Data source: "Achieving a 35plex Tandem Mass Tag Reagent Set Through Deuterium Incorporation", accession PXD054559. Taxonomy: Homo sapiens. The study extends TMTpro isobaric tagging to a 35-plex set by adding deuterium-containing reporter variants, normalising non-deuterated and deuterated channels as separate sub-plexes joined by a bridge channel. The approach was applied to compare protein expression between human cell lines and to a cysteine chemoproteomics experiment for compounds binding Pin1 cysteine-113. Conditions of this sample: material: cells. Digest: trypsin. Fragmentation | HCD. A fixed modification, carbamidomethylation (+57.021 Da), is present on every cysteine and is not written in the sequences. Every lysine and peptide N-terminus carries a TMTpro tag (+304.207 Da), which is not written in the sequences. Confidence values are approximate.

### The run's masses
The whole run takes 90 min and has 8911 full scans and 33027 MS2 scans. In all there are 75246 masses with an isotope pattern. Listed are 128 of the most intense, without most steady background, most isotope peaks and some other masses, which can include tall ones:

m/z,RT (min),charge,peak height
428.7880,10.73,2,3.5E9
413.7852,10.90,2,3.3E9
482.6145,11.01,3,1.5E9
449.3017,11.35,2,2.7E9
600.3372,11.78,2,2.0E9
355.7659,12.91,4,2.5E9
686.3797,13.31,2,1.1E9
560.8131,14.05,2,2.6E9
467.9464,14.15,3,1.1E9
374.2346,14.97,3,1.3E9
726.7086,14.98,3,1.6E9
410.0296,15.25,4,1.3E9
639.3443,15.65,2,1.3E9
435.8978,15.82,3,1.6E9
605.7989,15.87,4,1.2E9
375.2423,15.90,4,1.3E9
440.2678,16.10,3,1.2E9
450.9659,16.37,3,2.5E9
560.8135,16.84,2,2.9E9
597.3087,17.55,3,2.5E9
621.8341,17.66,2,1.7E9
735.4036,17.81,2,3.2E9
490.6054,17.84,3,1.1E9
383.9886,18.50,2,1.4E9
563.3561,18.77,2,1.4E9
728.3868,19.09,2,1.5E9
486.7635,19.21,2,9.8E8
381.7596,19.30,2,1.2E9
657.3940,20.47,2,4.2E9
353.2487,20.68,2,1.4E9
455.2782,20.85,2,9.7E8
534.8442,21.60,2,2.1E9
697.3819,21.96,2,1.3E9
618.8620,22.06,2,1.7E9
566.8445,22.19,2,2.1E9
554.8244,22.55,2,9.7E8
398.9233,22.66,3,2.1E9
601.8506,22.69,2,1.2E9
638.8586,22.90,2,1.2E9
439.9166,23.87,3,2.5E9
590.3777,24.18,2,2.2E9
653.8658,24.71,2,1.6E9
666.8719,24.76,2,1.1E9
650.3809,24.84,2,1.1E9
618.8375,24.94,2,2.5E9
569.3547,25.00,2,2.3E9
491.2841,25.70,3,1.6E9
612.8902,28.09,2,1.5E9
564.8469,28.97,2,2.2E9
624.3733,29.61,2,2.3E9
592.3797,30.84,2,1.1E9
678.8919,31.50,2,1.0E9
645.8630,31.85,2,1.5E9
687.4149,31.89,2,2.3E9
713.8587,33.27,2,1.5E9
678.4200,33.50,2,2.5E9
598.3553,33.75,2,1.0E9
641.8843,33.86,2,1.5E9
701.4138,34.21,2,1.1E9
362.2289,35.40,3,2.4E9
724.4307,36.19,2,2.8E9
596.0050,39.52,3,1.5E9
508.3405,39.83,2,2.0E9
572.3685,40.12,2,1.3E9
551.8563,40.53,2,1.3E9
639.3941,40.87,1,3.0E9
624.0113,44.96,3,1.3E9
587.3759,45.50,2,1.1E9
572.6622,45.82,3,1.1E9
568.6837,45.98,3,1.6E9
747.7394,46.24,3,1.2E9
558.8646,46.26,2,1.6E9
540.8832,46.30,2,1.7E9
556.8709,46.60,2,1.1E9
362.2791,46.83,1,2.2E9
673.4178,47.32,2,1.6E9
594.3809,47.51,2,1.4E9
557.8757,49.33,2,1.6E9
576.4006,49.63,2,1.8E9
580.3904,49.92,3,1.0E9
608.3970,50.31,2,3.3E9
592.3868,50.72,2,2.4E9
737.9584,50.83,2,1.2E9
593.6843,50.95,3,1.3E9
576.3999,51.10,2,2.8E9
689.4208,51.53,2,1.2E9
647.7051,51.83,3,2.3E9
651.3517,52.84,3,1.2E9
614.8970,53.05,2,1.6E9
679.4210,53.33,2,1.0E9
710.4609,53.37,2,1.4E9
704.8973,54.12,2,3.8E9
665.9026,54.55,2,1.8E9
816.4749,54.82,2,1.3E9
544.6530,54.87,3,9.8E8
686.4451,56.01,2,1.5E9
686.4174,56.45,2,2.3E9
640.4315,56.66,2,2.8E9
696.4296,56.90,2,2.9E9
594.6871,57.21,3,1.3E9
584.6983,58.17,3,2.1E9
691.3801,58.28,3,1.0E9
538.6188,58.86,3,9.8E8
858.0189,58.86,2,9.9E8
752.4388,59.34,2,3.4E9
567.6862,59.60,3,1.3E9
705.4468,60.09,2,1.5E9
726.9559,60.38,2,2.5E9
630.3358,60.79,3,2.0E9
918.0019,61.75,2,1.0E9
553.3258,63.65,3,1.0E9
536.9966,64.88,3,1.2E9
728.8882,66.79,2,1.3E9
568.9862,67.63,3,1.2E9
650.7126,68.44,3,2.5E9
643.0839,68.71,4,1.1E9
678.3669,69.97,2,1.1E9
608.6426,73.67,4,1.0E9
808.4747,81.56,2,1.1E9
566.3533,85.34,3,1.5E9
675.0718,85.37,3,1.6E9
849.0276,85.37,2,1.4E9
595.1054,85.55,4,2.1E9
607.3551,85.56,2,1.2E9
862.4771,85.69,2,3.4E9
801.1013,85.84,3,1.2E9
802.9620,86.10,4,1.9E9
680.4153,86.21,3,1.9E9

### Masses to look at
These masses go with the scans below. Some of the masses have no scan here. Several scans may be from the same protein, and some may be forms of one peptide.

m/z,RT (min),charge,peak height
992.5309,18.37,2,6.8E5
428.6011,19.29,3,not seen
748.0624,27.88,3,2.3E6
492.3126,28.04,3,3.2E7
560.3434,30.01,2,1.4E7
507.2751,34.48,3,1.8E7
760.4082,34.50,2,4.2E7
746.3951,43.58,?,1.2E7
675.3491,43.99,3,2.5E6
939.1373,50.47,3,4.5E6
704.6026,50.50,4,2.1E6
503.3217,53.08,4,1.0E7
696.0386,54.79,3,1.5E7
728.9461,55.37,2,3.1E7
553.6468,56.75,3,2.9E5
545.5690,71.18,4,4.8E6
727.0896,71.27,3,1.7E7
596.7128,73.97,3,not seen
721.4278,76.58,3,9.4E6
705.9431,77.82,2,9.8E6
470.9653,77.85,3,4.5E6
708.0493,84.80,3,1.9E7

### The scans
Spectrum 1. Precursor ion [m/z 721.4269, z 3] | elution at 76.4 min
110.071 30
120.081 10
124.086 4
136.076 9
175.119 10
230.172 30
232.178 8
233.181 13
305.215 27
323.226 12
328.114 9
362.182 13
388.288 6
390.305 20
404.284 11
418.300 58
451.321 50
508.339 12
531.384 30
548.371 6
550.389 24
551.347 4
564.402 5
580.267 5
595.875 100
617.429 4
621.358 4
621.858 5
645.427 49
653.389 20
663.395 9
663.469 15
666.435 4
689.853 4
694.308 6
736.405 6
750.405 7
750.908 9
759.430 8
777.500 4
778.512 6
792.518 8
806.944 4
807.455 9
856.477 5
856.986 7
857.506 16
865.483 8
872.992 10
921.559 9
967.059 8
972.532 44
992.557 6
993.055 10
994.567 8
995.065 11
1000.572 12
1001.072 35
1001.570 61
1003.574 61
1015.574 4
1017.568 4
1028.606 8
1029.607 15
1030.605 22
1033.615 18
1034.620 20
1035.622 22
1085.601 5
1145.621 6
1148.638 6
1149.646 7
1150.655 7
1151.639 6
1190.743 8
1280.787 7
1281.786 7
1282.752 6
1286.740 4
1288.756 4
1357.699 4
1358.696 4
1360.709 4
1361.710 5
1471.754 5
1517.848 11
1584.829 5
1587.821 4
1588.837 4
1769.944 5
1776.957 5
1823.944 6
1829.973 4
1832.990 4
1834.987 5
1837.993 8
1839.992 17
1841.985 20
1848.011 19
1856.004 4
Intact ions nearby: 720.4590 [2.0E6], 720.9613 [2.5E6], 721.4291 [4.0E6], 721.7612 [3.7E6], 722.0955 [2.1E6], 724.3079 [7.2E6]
Matched peaks: tag ion = 305.22, internal-PDD = 328.11, a1 = 390.31, b1 = 418.30, y1 = 451.32, b2 = 531.38, y2 = 550.39, y7^2+ = 595.88, a3 = 617.43, b8^2+ = 621.36, b8^2+ isotope = 621.86, b3 = 645.43, y8^2+ = 653.39, y3 = 663.47, b10^2+ = 750.41, y10-17^2+ = 750.91, y10^2+ = 759.43, y4 = 792.52, b11^2+ = 806.94, b12^2+ = 856.48, b12^2+ isotope = 856.99, b5 = 857.51, y12^2+ = 872.99, y5 = 921.56, b6 = 972.53, y7 = 1190.74, y8-17 = 1288.76, y10 = 1517.85
Hits:
#1 LLNPDDLREEIVK (prob. 99%)

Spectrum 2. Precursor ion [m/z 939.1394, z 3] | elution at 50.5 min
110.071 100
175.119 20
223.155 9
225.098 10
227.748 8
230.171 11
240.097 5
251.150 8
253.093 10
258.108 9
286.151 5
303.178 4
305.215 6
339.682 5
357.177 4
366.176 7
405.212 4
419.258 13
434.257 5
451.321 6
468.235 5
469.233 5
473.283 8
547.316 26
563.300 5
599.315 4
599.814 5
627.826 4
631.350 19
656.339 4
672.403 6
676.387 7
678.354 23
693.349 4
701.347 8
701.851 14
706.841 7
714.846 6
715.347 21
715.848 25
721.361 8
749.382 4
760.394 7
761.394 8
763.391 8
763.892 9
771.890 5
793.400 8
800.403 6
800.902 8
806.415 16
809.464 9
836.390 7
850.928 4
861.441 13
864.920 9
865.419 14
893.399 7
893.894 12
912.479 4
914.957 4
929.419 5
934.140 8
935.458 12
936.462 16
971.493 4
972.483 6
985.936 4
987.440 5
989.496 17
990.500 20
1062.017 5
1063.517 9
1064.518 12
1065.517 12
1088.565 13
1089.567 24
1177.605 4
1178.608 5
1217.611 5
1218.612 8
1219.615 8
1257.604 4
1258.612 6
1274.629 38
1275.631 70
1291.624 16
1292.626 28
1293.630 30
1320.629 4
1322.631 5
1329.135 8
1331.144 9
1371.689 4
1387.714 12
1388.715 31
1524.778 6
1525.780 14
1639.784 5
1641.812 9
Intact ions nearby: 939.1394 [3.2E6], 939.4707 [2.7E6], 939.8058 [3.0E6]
Matched peaks: immonium H = 110.07, y1 = 175.12, y2-17 = 286.15, y2 = 303.18, tag ion = 305.22, internal-QLD = 357.18, internal-LDH = 366.18, b1 = 419.26, y4 = 473.28, b2 = 547.32, y6 = 631.35, b3 = 678.35, b9^2+ = 714.85, y7 = 760.39, b4 = 806.42, y8 = 861.44, b5 = 935.46, y9-18 = 971.49, y9 = 989.50, y9 isotope = 990.50, b6 = 1063.52, y10 = 1088.57, y11 = 1217.61, y11 isotope = 1218.61, y11 2nd isotope = 1219.62, y12-17 = 1257.60, y12-17 isotope = 1258.61, y12 = 1274.63, b8 = 1291.62, y13 = 1387.71, y14 = 1524.78
Hits:
#1 NQMQEQLDHLGEVQTESAGIQR (prob. 99%)

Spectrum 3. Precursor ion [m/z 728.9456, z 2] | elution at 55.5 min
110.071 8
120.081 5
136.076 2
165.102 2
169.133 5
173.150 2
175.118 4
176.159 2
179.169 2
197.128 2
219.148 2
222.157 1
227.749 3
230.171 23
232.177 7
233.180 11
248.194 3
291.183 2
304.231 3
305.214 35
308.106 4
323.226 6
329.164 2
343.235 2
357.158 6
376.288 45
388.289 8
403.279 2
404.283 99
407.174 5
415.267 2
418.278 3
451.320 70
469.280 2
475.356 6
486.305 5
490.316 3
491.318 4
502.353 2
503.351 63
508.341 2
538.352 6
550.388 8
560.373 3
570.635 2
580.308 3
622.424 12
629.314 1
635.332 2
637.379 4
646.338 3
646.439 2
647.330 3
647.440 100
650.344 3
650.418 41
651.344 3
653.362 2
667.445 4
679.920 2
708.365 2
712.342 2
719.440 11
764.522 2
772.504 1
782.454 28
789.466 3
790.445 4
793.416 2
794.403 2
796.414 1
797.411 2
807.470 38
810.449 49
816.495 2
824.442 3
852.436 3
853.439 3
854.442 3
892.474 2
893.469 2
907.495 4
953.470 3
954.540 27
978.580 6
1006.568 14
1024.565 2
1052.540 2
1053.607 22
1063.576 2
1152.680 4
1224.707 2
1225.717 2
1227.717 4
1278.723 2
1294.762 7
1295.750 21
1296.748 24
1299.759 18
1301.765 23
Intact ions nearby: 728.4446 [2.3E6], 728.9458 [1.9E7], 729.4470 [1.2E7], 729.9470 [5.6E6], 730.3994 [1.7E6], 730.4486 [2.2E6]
Matched peaks: immonium F = 120.08, internal-PV-28 = 169.13, internal-PV = 197.13, tag ion = 305.21, internal-FC = 308.11, internal-CPV = 357.16, a1 = 376.29, b1 = 404.28, internal-VFC = 407.17, y1 = 451.32, a2 = 475.36, b2 = 503.35, y2 = 550.39, a3 = 622.42, y3 = 647.44, b3 = 650.42, a4 = 782.45, y4-18 = 789.47, y4-17 = 790.45, y4 = 807.47, b4 = 810.45, b5 = 907.50, y5 = 954.54, a6 = 978.58, b6 = 1006.57, y6 = 1053.61
Hits:
#1 VVFCPVK (prob. 99%)

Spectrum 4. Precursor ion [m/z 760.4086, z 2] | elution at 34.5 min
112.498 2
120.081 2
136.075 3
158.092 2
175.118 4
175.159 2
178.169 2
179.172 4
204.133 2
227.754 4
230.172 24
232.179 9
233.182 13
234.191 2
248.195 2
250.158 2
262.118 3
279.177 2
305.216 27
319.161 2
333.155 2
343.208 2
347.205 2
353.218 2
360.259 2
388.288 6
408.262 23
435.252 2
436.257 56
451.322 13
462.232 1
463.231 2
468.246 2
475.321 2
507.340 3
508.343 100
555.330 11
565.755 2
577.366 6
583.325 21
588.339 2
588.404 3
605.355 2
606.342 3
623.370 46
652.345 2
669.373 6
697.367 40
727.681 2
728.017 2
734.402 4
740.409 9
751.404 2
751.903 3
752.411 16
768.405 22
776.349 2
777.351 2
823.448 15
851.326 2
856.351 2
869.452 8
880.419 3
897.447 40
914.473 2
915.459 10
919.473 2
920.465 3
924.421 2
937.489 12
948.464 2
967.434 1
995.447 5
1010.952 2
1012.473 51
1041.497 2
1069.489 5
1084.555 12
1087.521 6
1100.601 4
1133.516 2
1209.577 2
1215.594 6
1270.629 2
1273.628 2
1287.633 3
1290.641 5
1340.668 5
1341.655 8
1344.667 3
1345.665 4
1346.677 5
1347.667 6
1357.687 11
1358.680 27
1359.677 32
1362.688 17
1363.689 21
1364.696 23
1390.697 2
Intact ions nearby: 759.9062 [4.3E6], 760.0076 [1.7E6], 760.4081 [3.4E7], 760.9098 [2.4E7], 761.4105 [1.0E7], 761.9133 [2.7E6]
Matched peaks: immonium F = 120.08, internal-FN = 262.12, tag ion = 305.22, internal-FNA = 333.16, a1 = 408.26, b1 = 436.26, y1 = 451.32, y2 = 508.34, a2 = 555.33, b2 = 583.33, y3-18 = 605.36, y3-17 = 606.34, y3 = 623.37, a3 = 669.37, b3 = 697.37, y4-18 = 734.40, a4 = 740.41, prec-18^2+ = 751.40, prec-18^2+ isotope = 751.90, y4 = 752.41, b4 = 768.41, y5 = 823.45, a5 = 869.45, b5-17 = 880.42, b5 = 897.45, y6-18 = 919.47, y6-17 = 920.47, y6 = 937.49, b6-17 = 995.45, b6 = 1012.47, a7 = 1041.50, b7 = 1069.49, y7 = 1084.56
Hits:
#1 MFNAEN(deam)GK (prob. 99%)

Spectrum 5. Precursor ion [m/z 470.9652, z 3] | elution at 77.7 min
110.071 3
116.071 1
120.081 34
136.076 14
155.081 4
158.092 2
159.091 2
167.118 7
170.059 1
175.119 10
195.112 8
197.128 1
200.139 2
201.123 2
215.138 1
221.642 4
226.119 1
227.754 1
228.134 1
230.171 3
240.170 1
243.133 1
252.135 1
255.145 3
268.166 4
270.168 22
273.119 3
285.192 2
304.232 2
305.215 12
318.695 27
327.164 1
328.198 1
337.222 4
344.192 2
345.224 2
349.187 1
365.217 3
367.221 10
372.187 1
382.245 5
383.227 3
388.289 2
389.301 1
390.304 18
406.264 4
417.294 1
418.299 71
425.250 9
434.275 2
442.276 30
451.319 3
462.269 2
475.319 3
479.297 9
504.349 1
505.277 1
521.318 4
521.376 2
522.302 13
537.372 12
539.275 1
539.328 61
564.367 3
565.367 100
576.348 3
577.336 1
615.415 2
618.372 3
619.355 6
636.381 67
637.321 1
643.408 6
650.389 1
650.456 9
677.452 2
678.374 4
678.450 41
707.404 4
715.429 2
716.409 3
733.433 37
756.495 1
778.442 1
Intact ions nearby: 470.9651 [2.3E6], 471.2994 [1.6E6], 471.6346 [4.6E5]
Matched peaks: immonium F = 120.08, internal-PG = 155.08, y1-17 = 158.09, internal-PP-28 = 167.12, y1 = 175.12, internal-PP = 195.11, y4^2+ = 221.64, internal-PPG = 252.14, internal-PGI = 268.17, y5^2+ = 270.17, tag ion = 305.22, y6^2+ = 318.70, y3-17 = 328.20, y3 = 345.22, internal-PPPG = 349.19, internal-PPGI = 365.22, y7^2+ = 367.22, a1 = 390.30, b1 = 418.30, y4-17 = 425.25, y4 = 442.28, internal-PPPGI = 462.27, y5-17 = 522.30, a2 = 537.37, y5 = 539.33, b2 = 565.37, y6-17 = 619.36, y6 = 636.38, a3 = 650.46, b3 = 678.45, y7-17 = 716.41, y7 = 733.43
Hits:
#1 IFLPPPPGIR (prob. 99%)

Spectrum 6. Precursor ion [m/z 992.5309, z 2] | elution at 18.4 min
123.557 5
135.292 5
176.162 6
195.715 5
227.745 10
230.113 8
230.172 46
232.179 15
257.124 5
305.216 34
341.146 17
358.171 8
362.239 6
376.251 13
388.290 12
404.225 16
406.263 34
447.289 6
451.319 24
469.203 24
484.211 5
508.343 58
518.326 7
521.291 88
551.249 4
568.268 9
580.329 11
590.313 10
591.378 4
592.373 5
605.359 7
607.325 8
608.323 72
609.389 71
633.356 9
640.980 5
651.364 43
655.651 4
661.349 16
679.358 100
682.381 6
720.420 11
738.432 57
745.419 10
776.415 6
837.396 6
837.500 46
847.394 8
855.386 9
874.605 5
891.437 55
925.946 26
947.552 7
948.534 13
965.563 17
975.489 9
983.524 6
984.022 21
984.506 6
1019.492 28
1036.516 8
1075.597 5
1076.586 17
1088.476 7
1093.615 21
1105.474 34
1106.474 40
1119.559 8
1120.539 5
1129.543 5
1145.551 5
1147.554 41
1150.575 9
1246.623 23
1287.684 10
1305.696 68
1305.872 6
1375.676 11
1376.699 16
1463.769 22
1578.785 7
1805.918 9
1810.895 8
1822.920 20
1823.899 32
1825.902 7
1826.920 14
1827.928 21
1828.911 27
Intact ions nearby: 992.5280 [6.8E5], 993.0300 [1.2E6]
Matched peaks: internal-QQ = 257.12, tag ion = 305.22, internal-PDQ = 341.15, b1 = 406.26, y1 = 451.32, internal-PDQQ = 469.20, y2 = 508.34, b2 = 521.29, internal-PDQQV = 568.27, a3 = 580.33, b3-18 = 590.31, y3-18 = 591.38, b3 = 608.32, y3 = 609.39, a4 = 651.36, b4-18 = 661.35, b4 = 679.36, y4-18 = 720.42, y4 = 738.43, b5 = 776.42, y5 = 837.50, b6 = 891.44, y6-18 = 947.55, y6-17 = 948.53, y6 = 965.56, prec-18^2+ = 983.52, prec-17^2+ = 984.02, b7 = 1019.49, y7-18 = 1075.60, y7-17 = 1076.59, y7 = 1093.62, a8 = 1119.56, b8-18 = 1129.54, b8 = 1147.55, b9 = 1246.62, y9-18 = 1287.68, y9 = 1305.70, b10 = 1375.68, y11 = 1463.77, y12 = 1578.79
Hits:
#1 TDSAPDQQVETGK (prob. 99%)

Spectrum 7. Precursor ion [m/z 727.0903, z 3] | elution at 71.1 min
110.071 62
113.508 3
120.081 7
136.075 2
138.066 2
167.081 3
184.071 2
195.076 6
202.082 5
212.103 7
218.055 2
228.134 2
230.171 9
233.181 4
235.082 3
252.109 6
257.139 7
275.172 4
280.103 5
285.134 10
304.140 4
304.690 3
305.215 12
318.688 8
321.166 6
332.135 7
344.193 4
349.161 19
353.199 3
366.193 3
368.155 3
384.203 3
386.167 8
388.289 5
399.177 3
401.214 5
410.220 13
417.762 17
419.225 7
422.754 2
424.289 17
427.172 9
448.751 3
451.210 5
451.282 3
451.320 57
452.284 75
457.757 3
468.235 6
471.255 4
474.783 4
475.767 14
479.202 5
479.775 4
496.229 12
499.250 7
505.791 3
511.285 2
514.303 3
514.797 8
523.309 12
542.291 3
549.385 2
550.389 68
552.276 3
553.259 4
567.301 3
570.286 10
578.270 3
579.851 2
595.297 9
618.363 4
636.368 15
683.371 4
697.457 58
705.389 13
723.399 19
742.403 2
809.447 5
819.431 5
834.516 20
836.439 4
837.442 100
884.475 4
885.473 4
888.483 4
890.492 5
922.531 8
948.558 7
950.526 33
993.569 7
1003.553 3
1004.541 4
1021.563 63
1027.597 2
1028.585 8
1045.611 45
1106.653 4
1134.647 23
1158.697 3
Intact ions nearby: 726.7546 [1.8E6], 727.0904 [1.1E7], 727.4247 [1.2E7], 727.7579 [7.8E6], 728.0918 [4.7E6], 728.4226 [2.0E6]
Matched peaks: immonium H = 110.07, immonium F = 120.08, internal-SN-18 = 184.07, internal-SN = 202.08, internal-PN = 212.10, internal-NL = 228.13, internal-NH = 252.11, internal-HF-28 = 257.14, internal-HF = 285.13, tag ion = 305.22, internal-PNH = 349.16, internal-HFV = 384.20, internal-PSSN = 386.17, internal-NHF = 399.18, y4^2+ = 417.76, a1 = 424.29, y1 = 451.32, b1 = 452.28, y5^2+ = 474.78, internal-PNHF = 496.23, internal-PSSNL = 499.25, y6-17^2+ = 514.80, y6^2+ = 523.31, y2 = 550.39, internal-PSSNLA = 570.29, y7^2+ = 579.85, internal-PNHFV = 595.30, b3-18 = 618.36, b3 = 636.37, y3 = 697.46, b4-18 = 705.39, b4 = 723.40, a5 = 809.45, b5-18 = 819.43, y4 = 834.52, b5 = 837.44, a6 = 922.53, y5 = 948.56, b6 = 950.53, a7 = 993.57, b7-18 = 1003.55, b7-17 = 1004.54, b7 = 1021.56, y6-17 = 1028.59, y6 = 1045.61, a8 = 1106.65, b8 = 1134.65, y7 = 1158.70
Hits:
#1 FPSSNLAIPNHFVK (prob. 99%)

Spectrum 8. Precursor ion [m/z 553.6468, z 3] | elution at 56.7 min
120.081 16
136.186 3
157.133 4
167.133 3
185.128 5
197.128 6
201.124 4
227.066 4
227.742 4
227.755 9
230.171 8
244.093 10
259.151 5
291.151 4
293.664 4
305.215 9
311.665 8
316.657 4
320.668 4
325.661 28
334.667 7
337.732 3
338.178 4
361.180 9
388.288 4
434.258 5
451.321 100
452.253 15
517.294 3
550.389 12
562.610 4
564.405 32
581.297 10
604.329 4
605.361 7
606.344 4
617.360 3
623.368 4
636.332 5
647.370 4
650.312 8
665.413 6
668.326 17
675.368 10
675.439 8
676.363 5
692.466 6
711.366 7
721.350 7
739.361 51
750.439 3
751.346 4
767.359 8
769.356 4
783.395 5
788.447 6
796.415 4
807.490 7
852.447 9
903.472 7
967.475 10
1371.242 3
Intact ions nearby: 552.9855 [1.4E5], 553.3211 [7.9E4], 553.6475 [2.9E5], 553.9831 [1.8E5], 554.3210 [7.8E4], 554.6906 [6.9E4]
Matched peaks: internal-AL-28 = 157.13, internal-AL = 185.13, internal-DQ = 244.09, tag ion = 305.22, y1 = 451.32, b1 = 452.25, b2-64 = 517.29, y2 = 564.41, b2 = 581.30, b3-64 = 604.33, b3-18 = 650.31, b3 = 668.33, b4-64 = 675.37, y3-17 = 675.44, y3 = 692.47, a4 = 711.37, b4-18 = 721.35, b4 = 739.36, b5-64 = 788.45, y4 = 807.49, b5 = 852.45, b6-64 = 903.47, b6 = 967.48
Hits:
#1 M(ox)ESALDQLK (prob. 99%)

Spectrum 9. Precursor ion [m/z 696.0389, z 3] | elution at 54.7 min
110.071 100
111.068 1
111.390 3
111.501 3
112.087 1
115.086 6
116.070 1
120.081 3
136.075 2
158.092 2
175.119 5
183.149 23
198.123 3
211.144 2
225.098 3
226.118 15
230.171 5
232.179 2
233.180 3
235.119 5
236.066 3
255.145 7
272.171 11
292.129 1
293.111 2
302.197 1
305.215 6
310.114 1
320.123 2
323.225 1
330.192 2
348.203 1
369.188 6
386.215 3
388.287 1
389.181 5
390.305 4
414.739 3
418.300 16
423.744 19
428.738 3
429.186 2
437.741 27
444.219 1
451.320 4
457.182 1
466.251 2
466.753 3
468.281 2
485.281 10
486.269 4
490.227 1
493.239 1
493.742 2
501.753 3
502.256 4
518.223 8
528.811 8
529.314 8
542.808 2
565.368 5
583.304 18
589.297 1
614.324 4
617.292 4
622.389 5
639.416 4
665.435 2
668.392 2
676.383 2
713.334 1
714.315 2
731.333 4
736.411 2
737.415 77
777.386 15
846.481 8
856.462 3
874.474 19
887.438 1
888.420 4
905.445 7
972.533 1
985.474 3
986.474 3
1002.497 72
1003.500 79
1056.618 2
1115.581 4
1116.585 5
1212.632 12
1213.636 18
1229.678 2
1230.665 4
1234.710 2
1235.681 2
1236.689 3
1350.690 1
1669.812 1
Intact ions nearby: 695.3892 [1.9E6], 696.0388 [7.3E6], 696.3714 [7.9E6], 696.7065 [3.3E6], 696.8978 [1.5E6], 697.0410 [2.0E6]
Matched peaks: immonium H = 110.07, immonium R-17 = 112.09, immonium F = 120.08, immonium Y = 136.08, y1-17 = 158.09, y1 = 175.12, internal-PI-28 = 183.15, internal-PQ-28 = 198.12, internal-PI = 211.14, internal-PQ = 226.12, internal-HP = 235.12, y2-17 = 255.15, y2 = 272.17, internal-QY = 292.13, internal-YE = 293.11, tag ion = 305.22, internal-GDH = 310.11, internal-FGD = 320.12, internal-HPI = 348.20, y3-17 = 369.19, y3 = 386.22, internal-PQY = 389.18, a1 = 390.31, b1 = 418.30, b5-18^2+ = 428.74, b5^2+ = 437.74, y7-18^2+ = 444.22, internal-FGDH = 457.18, y4 = 485.28, b6^2+ = 486.27, y8-17^2+ = 493.24, y8^2+ = 501.75, internal-PQYE = 518.22, b7^2+ = 542.81, b2 = 565.37, y5 = 614.32, internal-PQYEV = 617.29, b3 = 622.39, internal-PQYEVN = 731.33, b4 = 737.42, y6 = 777.39, a5 = 846.48, b5-18 = 856.46, b5 = 874.47, y7-18 = 887.44, y7-17 = 888.42, y7 = 905.45, y8-17 = 985.47, y8-17 isotope = 986.47, y8 = 1002.50, y8 isotope = 1003.50, y9 = 1115.58, y10 = 1212.63, y10 isotope = 1213.64
Hits:
#1 IFGDHPIPQYEVNPR (prob. 99%)

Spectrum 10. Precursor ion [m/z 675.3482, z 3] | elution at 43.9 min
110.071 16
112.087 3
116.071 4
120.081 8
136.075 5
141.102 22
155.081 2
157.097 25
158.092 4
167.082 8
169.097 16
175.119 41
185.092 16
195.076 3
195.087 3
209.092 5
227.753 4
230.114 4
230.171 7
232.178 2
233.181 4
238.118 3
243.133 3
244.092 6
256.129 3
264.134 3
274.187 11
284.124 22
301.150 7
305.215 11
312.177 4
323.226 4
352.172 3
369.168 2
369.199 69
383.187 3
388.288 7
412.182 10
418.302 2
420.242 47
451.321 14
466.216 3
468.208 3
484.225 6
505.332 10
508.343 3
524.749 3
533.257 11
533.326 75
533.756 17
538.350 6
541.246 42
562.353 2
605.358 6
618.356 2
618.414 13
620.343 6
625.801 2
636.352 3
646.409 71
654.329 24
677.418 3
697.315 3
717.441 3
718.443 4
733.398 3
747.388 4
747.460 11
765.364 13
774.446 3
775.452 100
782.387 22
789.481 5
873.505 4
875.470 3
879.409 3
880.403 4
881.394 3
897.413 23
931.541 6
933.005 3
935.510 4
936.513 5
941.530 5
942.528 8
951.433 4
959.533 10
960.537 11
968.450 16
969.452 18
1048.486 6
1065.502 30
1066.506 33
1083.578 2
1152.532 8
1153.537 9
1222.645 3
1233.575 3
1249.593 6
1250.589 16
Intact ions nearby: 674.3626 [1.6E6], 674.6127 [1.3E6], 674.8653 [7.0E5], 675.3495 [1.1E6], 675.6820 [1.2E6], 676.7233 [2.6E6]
Matched peaks: immonium H = 110.07, immonium R-17 = 112.09, internal-PA-28 = 141.10, internal-PS-28 = 157.10, y1-17 = 158.09, internal-PS-18 = 167.08, internal-PA = 169.10, y1 = 175.12, internal-PS = 185.09, internal-GH = 195.09, internal-SPA-18 = 238.12, internal-LE = 243.13, internal-DQ = 244.09, internal-SPA = 256.13, internal-PAD = 284.12, tag ion = 305.22, y2 = 312.18, y3-17 = 352.17, y3 = 369.20, y7-17^2+ = 383.19, internal-PADQ = 412.18, b1 = 420.24, y4-18 = 466.22, internal-PSPAD = 468.21, y4 = 484.23, a2 = 505.33, y10-17^2+ = 524.75, y10^2+ = 533.26, b2 = 533.33, y5 = 541.25, a3 = 618.41, b3 = 646.41, y6 = 654.33, a4 = 747.46, y7-17 = 765.36, b4 = 775.45, y7 = 782.39, y8-18 = 879.41, y8 = 897.41, a6 = 931.54, b6-18 = 941.53, y9-17 = 951.43, b6 = 959.53, b6 isotope = 960.54, y9 = 968.45, y9 isotope = 969.45, y10-17 = 1048.49, y10 = 1065.50, y10 isotope = 1066.51, y11 = 1152.53, y11 isotope = 1153.54, y12 = 1249.59
Hits:
#1 DLLEPSPADQLGN(deam)GHR (prob. 99%)

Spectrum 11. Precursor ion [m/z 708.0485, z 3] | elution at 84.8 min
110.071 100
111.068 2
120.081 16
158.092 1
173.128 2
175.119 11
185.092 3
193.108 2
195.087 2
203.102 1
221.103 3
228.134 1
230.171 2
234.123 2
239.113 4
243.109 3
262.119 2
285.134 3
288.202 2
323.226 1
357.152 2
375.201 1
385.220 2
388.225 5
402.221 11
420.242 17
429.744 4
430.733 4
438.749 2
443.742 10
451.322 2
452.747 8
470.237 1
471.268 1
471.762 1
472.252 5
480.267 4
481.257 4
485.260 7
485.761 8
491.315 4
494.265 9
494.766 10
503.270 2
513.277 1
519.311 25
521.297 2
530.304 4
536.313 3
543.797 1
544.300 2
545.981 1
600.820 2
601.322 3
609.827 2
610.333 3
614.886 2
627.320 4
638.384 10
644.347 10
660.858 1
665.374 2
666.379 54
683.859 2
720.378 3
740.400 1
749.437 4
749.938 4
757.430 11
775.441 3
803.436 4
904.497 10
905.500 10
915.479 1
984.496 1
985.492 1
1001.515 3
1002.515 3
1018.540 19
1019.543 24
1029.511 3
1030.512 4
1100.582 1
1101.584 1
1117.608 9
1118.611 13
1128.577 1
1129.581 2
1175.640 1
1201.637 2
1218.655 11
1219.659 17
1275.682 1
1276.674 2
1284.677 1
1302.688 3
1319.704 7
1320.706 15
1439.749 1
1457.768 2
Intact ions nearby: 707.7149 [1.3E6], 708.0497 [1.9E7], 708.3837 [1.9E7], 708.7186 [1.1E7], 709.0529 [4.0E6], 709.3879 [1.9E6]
Matched peaks: immonium H = 110.07, immonium F = 120.08, y1-17 = 158.09, y1 = 175.12, internal-TT-18 = 185.09, internal-TT = 203.10, internal-HT-18 = 221.10, internal-IN = 228.13, internal-NF-28 = 234.12, internal-HT = 239.11, internal-NQ = 243.11, internal-NF = 262.12, internal-FH = 285.13, y2 = 288.20, internal-NQN = 357.15, internal-NFI = 375.20, y3-17 = 385.22, b4^2+ = 402.22, b1 = 420.24, b5-18^2+ = 443.74, b5^2+ = 452.75, internal-INQN = 470.24, a2 = 491.32, b6-18^2+ = 494.27, b6-18^2+ isotope = 494.77, b6^2+ = 503.27, y4-17 = 513.28, b2 = 519.31, y4 = 530.30, b7-18^2+ = 543.80, b8-18^2+ = 600.82, b8-18^2+ isotope = 601.32, b8^2+ = 609.83, b8^2+ isotope = 610.33, y5-17 = 627.32, a3 = 638.38, y5 = 644.35, b3 = 666.38, y12-17^2+ = 720.38, y6-17 = 740.40, y6 = 757.43, a4 = 775.44, b4 = 803.44, y8-17 = 1001.52, y8-17 isotope = 1002.52, y8 = 1018.54, y8 isotope = 1019.54, y9-17 = 1100.58, y9-17 isotope = 1101.58, y9 = 1117.61, y11-17 = 1302.69, y11 = 1319.70, y12-17 = 1439.75
Hits:
#1 DVFHTTVNFINQNLR (prob. 99%)

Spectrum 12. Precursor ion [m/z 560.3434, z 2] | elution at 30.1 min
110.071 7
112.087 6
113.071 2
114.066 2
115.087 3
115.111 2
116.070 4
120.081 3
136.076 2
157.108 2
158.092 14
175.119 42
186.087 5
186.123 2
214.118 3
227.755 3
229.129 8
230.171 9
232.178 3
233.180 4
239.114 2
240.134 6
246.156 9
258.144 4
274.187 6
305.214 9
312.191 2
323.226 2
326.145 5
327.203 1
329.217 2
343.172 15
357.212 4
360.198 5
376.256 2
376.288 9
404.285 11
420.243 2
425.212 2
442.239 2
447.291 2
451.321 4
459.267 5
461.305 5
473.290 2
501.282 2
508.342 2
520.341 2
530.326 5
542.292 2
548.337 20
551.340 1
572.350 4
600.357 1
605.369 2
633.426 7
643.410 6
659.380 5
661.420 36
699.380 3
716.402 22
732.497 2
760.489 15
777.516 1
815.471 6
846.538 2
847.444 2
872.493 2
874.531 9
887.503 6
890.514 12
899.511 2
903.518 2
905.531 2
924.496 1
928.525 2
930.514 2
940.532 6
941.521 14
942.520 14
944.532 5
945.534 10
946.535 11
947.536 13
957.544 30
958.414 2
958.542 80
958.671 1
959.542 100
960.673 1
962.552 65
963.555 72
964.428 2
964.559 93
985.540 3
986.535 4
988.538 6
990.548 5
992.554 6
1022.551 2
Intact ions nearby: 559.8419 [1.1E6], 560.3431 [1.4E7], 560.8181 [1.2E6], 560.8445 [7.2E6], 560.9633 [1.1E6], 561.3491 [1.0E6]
Matched peaks: immonium R-17 = 112.09, y1-18 = 157.11, y1-17 = 158.09, y1 = 175.12, y2-17 = 229.13, internal-GSL-18 = 240.13, y2 = 246.16, internal-GSL = 258.14, tag ion = 305.21, internal-LVN = 327.20, y3-17 = 343.17, internal-GSLV = 357.21, y3 = 360.20, a1 = 376.29, b1 = 404.29, y4-17 = 442.24, y4 = 459.27, b2 = 461.31, a3 = 520.34, b3-18 = 530.33, b3 = 548.34, prec-18^2+ = 551.34, y5 = 572.35, a4 = 633.43, b4-18 = 643.41, y6 = 659.38, b4 = 661.42, y7-17 = 699.38, y7 = 716.40, a5 = 732.50, b5 = 760.49, a6 = 846.54, b6 = 874.53
Hits:
#1 VGSLVNAR (prob. 99%)

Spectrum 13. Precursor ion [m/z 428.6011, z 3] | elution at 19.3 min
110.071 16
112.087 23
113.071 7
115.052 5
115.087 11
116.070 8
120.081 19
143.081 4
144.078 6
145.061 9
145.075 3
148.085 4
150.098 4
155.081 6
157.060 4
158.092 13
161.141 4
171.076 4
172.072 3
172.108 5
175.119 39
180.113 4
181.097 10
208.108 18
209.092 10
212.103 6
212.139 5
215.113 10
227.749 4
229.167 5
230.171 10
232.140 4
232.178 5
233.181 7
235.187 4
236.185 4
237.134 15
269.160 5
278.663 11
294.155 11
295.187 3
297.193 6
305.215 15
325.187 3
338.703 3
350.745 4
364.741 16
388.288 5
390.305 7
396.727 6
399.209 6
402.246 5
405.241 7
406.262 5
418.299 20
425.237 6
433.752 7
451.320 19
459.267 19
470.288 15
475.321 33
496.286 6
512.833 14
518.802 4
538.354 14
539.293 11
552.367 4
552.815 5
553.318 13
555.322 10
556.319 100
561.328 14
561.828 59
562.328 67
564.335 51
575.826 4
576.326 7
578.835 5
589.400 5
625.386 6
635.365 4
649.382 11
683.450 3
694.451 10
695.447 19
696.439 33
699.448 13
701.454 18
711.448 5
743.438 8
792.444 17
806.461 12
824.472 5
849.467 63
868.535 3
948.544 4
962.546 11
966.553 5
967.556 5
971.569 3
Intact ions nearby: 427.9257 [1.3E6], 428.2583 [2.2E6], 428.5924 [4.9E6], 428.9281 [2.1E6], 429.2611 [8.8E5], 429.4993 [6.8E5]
Matched peaks: immonium R-17 = 112.09, y1-17 = 158.09, y1 = 175.12, internal-PGG = 212.10, y2-17 = 215.11, y2 = 232.14, y6^2+ = 278.66, tag ion = 305.22, internal-PGGL = 325.19, b4^2+ = 364.74, a1 = 390.31, y8-17^2+ = 396.73, y4 = 402.25, y8^2+ = 405.24, b1 = 418.30, y9-17^2+ = 425.24, y9^2+ = 433.75, y5 = 459.27, b7^2+ = 470.29, b2 = 475.32, y6-17 = 539.29, y6 = 556.32, b4-17 = 711.45, y8-17 = 792.44, y9-17 = 849.47
Hits:
#1 LGPRPGGLGR (prob. 99%)

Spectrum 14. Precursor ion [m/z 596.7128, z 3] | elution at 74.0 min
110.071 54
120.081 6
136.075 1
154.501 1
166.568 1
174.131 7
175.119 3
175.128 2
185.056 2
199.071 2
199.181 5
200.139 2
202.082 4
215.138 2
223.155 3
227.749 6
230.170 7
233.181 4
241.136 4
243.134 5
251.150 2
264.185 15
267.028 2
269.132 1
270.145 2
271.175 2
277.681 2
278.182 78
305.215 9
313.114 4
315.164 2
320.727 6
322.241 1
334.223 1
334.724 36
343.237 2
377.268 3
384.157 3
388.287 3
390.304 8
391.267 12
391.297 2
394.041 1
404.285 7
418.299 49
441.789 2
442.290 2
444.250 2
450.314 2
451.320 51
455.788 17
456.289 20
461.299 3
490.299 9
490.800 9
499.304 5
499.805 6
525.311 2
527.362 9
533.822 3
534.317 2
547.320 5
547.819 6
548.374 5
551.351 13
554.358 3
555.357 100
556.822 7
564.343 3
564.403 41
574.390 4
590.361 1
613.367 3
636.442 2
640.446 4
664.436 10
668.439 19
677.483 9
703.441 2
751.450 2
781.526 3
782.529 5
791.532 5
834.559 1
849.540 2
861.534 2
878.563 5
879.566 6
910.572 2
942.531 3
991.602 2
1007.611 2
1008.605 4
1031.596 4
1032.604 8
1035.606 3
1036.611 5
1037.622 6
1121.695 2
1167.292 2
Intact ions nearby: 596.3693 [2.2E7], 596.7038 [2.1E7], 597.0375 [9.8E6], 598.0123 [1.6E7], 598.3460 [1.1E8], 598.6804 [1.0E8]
Matched peaks: immonium H = 110.07, internal-SN = 202.08, internal-LE-28 = 215.14, internal-HI-28 = 223.16, internal-LE = 243.13, internal-HI = 251.15, b2^2+ = 278.18, tag ion = 305.22, internal-SNL = 315.16, b3^2+ = 334.72, a1 = 390.30, b4^2+ = 391.27, b1 = 418.30, y1 = 451.32, b5^2+ = 455.79, b6-18^2+ = 490.30, b6-18^2+ isotope = 490.80, b6^2+ = 499.30, b6^2+ isotope = 499.81, a2 = 527.36, b7-18^2+ = 547.32, b7-18^2+ isotope = 547.82, b2 = 555.36, y2 = 564.40, a3 = 640.45, b3 = 668.44, y3 = 677.48, b4 = 781.53, y4 = 791.53, y5-17 = 861.53, y5 = 878.56, b5 = 910.57, y6 = 1007.61
Hits:
#1 LHILESNLLK (prob. 99%)

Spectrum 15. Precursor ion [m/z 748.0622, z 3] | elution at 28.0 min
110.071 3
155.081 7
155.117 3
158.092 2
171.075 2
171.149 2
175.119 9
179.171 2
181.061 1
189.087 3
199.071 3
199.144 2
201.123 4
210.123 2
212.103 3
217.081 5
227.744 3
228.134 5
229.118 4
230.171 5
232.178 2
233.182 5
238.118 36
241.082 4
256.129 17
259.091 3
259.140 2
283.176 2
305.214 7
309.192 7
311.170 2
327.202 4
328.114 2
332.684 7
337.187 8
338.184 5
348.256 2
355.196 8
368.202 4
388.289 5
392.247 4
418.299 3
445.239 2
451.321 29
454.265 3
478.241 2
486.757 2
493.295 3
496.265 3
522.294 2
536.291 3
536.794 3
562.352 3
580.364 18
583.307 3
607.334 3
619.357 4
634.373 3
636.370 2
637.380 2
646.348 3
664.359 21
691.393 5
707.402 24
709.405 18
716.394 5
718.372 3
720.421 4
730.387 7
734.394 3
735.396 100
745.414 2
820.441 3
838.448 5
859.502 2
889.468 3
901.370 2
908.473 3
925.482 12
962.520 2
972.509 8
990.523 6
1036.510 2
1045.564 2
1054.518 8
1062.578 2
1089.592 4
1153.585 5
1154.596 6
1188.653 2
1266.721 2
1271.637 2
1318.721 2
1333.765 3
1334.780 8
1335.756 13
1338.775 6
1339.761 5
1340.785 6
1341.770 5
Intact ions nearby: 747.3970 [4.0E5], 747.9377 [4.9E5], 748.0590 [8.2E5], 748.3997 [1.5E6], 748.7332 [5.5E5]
Matched peaks: internal-PG = 155.08, internal-VV-28 = 171.15, internal-ES-28 = 189.09, internal-ES-18 = 199.07, internal-VV = 199.14, internal-TV = 201.12, internal-ES = 217.08, internal-VE = 229.12, internal-PGT-18 = 238.12, internal-EE-18 = 241.08, internal-PGT = 256.13, internal-EE = 259.09, tag ion = 305.21, internal-PGTV = 355.20, b1 = 392.25, y1 = 451.32, internal-PGTVV = 454.27, b2 = 493.30, y2-18 = 562.35, y2 = 580.36, internal-PGTVVE = 583.31, b3 = 607.33, b4-18 = 646.35, b4 = 664.36, y3-18 = 691.39, a5 = 707.40, y3 = 709.41, b5-17 = 718.37, b5 = 735.40, y4-18 = 820.44, y4 = 838.45, b7 = 889.47, y5 = 925.48, a8 = 962.52, b8-18 = 972.51, b8 = 990.52, y6-18 = 1036.51, y6 = 1054.52, b9 = 1089.59, y7 = 1153.59, y7 isotope = 1154.60, b10 = 1188.65
Hits:
#1 STNGAPGTVVESEEEK (prob. 99%)

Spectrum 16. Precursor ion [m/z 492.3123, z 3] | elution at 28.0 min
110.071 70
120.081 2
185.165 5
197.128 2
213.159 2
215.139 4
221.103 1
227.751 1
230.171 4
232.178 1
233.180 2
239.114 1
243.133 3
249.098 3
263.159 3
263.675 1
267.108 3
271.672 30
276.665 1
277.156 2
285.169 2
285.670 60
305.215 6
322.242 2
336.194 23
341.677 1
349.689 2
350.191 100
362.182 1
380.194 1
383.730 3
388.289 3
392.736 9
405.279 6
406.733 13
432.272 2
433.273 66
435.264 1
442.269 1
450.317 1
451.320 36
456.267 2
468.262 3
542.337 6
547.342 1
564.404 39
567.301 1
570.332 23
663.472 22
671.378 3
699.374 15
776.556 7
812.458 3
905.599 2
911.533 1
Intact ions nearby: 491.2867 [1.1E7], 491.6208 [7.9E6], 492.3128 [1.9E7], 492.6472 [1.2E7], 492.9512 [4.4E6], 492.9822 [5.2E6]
Matched peaks: immonium H = 110.07, internal-IV-28 = 185.17, internal-IV = 213.16, internal-EI-28 = 215.14, internal-HE-28 = 239.11, internal-EI = 243.13, internal-HE-18 = 249.10, internal-HE = 267.11, b2-18^2+ = 276.67, b2-17^2+ = 277.16, b2^2+ = 285.67, tag ion = 305.22, b3-17^2+ = 341.68, b3^2+ = 350.19, internal-HEI-18 = 362.18, internal-HEI = 380.19, a1 = 405.28, b4^2+ = 406.73, b1 = 433.27, y1 = 451.32, b5^2+ = 456.27, a2 = 542.34, y2 = 564.40, b2 = 570.33, y3 = 663.47, a3 = 671.38, b3 = 699.37, y4 = 776.56, b4 = 812.46, y5 = 905.60, b5 = 911.53
Hits:
#1 QHEIVLK (prob. 99%)

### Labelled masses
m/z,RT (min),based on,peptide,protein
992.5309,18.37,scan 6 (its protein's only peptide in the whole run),TDSAPDQQVETGK,ARHGAP21 (rests on one peptide)
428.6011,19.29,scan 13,LGPRPGGLGR,ANKLE2
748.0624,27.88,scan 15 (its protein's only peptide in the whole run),STNGAPGTVVESEEEK,ZNF385B (rests on one peptide)
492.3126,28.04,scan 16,QHEIVLK,NUP133
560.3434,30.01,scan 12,VGSLVNAR,RINT1
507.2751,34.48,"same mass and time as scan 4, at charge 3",MFNAEN(deam)GK,TALDO1
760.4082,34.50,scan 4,MFNAEN(deam)GK,TALDO1
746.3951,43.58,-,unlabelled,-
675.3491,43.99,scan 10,DLLEPSPADQLGN(deam)GHR,ANKLE2
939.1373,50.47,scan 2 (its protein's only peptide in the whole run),NQMQEQLDHLGEVQTESAGIQR,PLEKHA5 (rests on one peptide)
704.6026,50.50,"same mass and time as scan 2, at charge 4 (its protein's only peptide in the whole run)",NQMQEQLDHLGEVQTESAGIQR,PLEKHA5 (rests on one peptide)
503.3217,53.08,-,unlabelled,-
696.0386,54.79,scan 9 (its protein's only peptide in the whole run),IFGDHPIPQYEVNPR,HAUS1 (rests on one peptide)
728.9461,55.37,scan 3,VVFCPVK,SAE1
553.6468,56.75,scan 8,M(ox)ESALDQLK,TALDO1
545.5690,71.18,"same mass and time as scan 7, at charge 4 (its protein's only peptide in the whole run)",FPSSNLAIPNHFVK,POLE2 (rests on one peptide)
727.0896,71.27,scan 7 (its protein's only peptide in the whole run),FPSSNLAIPNHFVK,POLE2 (rests on one peptide)
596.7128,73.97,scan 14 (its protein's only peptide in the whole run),LHILESNLLK,ACP6 (rests on one peptide)
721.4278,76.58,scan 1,LLNPDDLREEIVK,ANKLE2
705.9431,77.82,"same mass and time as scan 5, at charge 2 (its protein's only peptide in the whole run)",IFLPPPPGIR,DHX40 (rests on one peptide)
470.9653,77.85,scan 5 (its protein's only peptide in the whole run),IFLPPPPGIR,DHX40 (rests on one peptide)
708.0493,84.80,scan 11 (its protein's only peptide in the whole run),DVFHTTVNFINQNLR,BID (rests on one peptide)

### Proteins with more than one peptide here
- Scans 1, 10 and 13: 3 peptides of Ankyrin repeat and LEM domain-containing protein 2 (ANKLE2, Q86XL3). These scans cover residues 35-44, 74-86 and 773-788 of its 938 residues.
- Scans 4 and 8: 2 peptides of Transaldolase (TALDO1, P37837). These scans cover residues 11-19 and 330-337 of its 337 residues.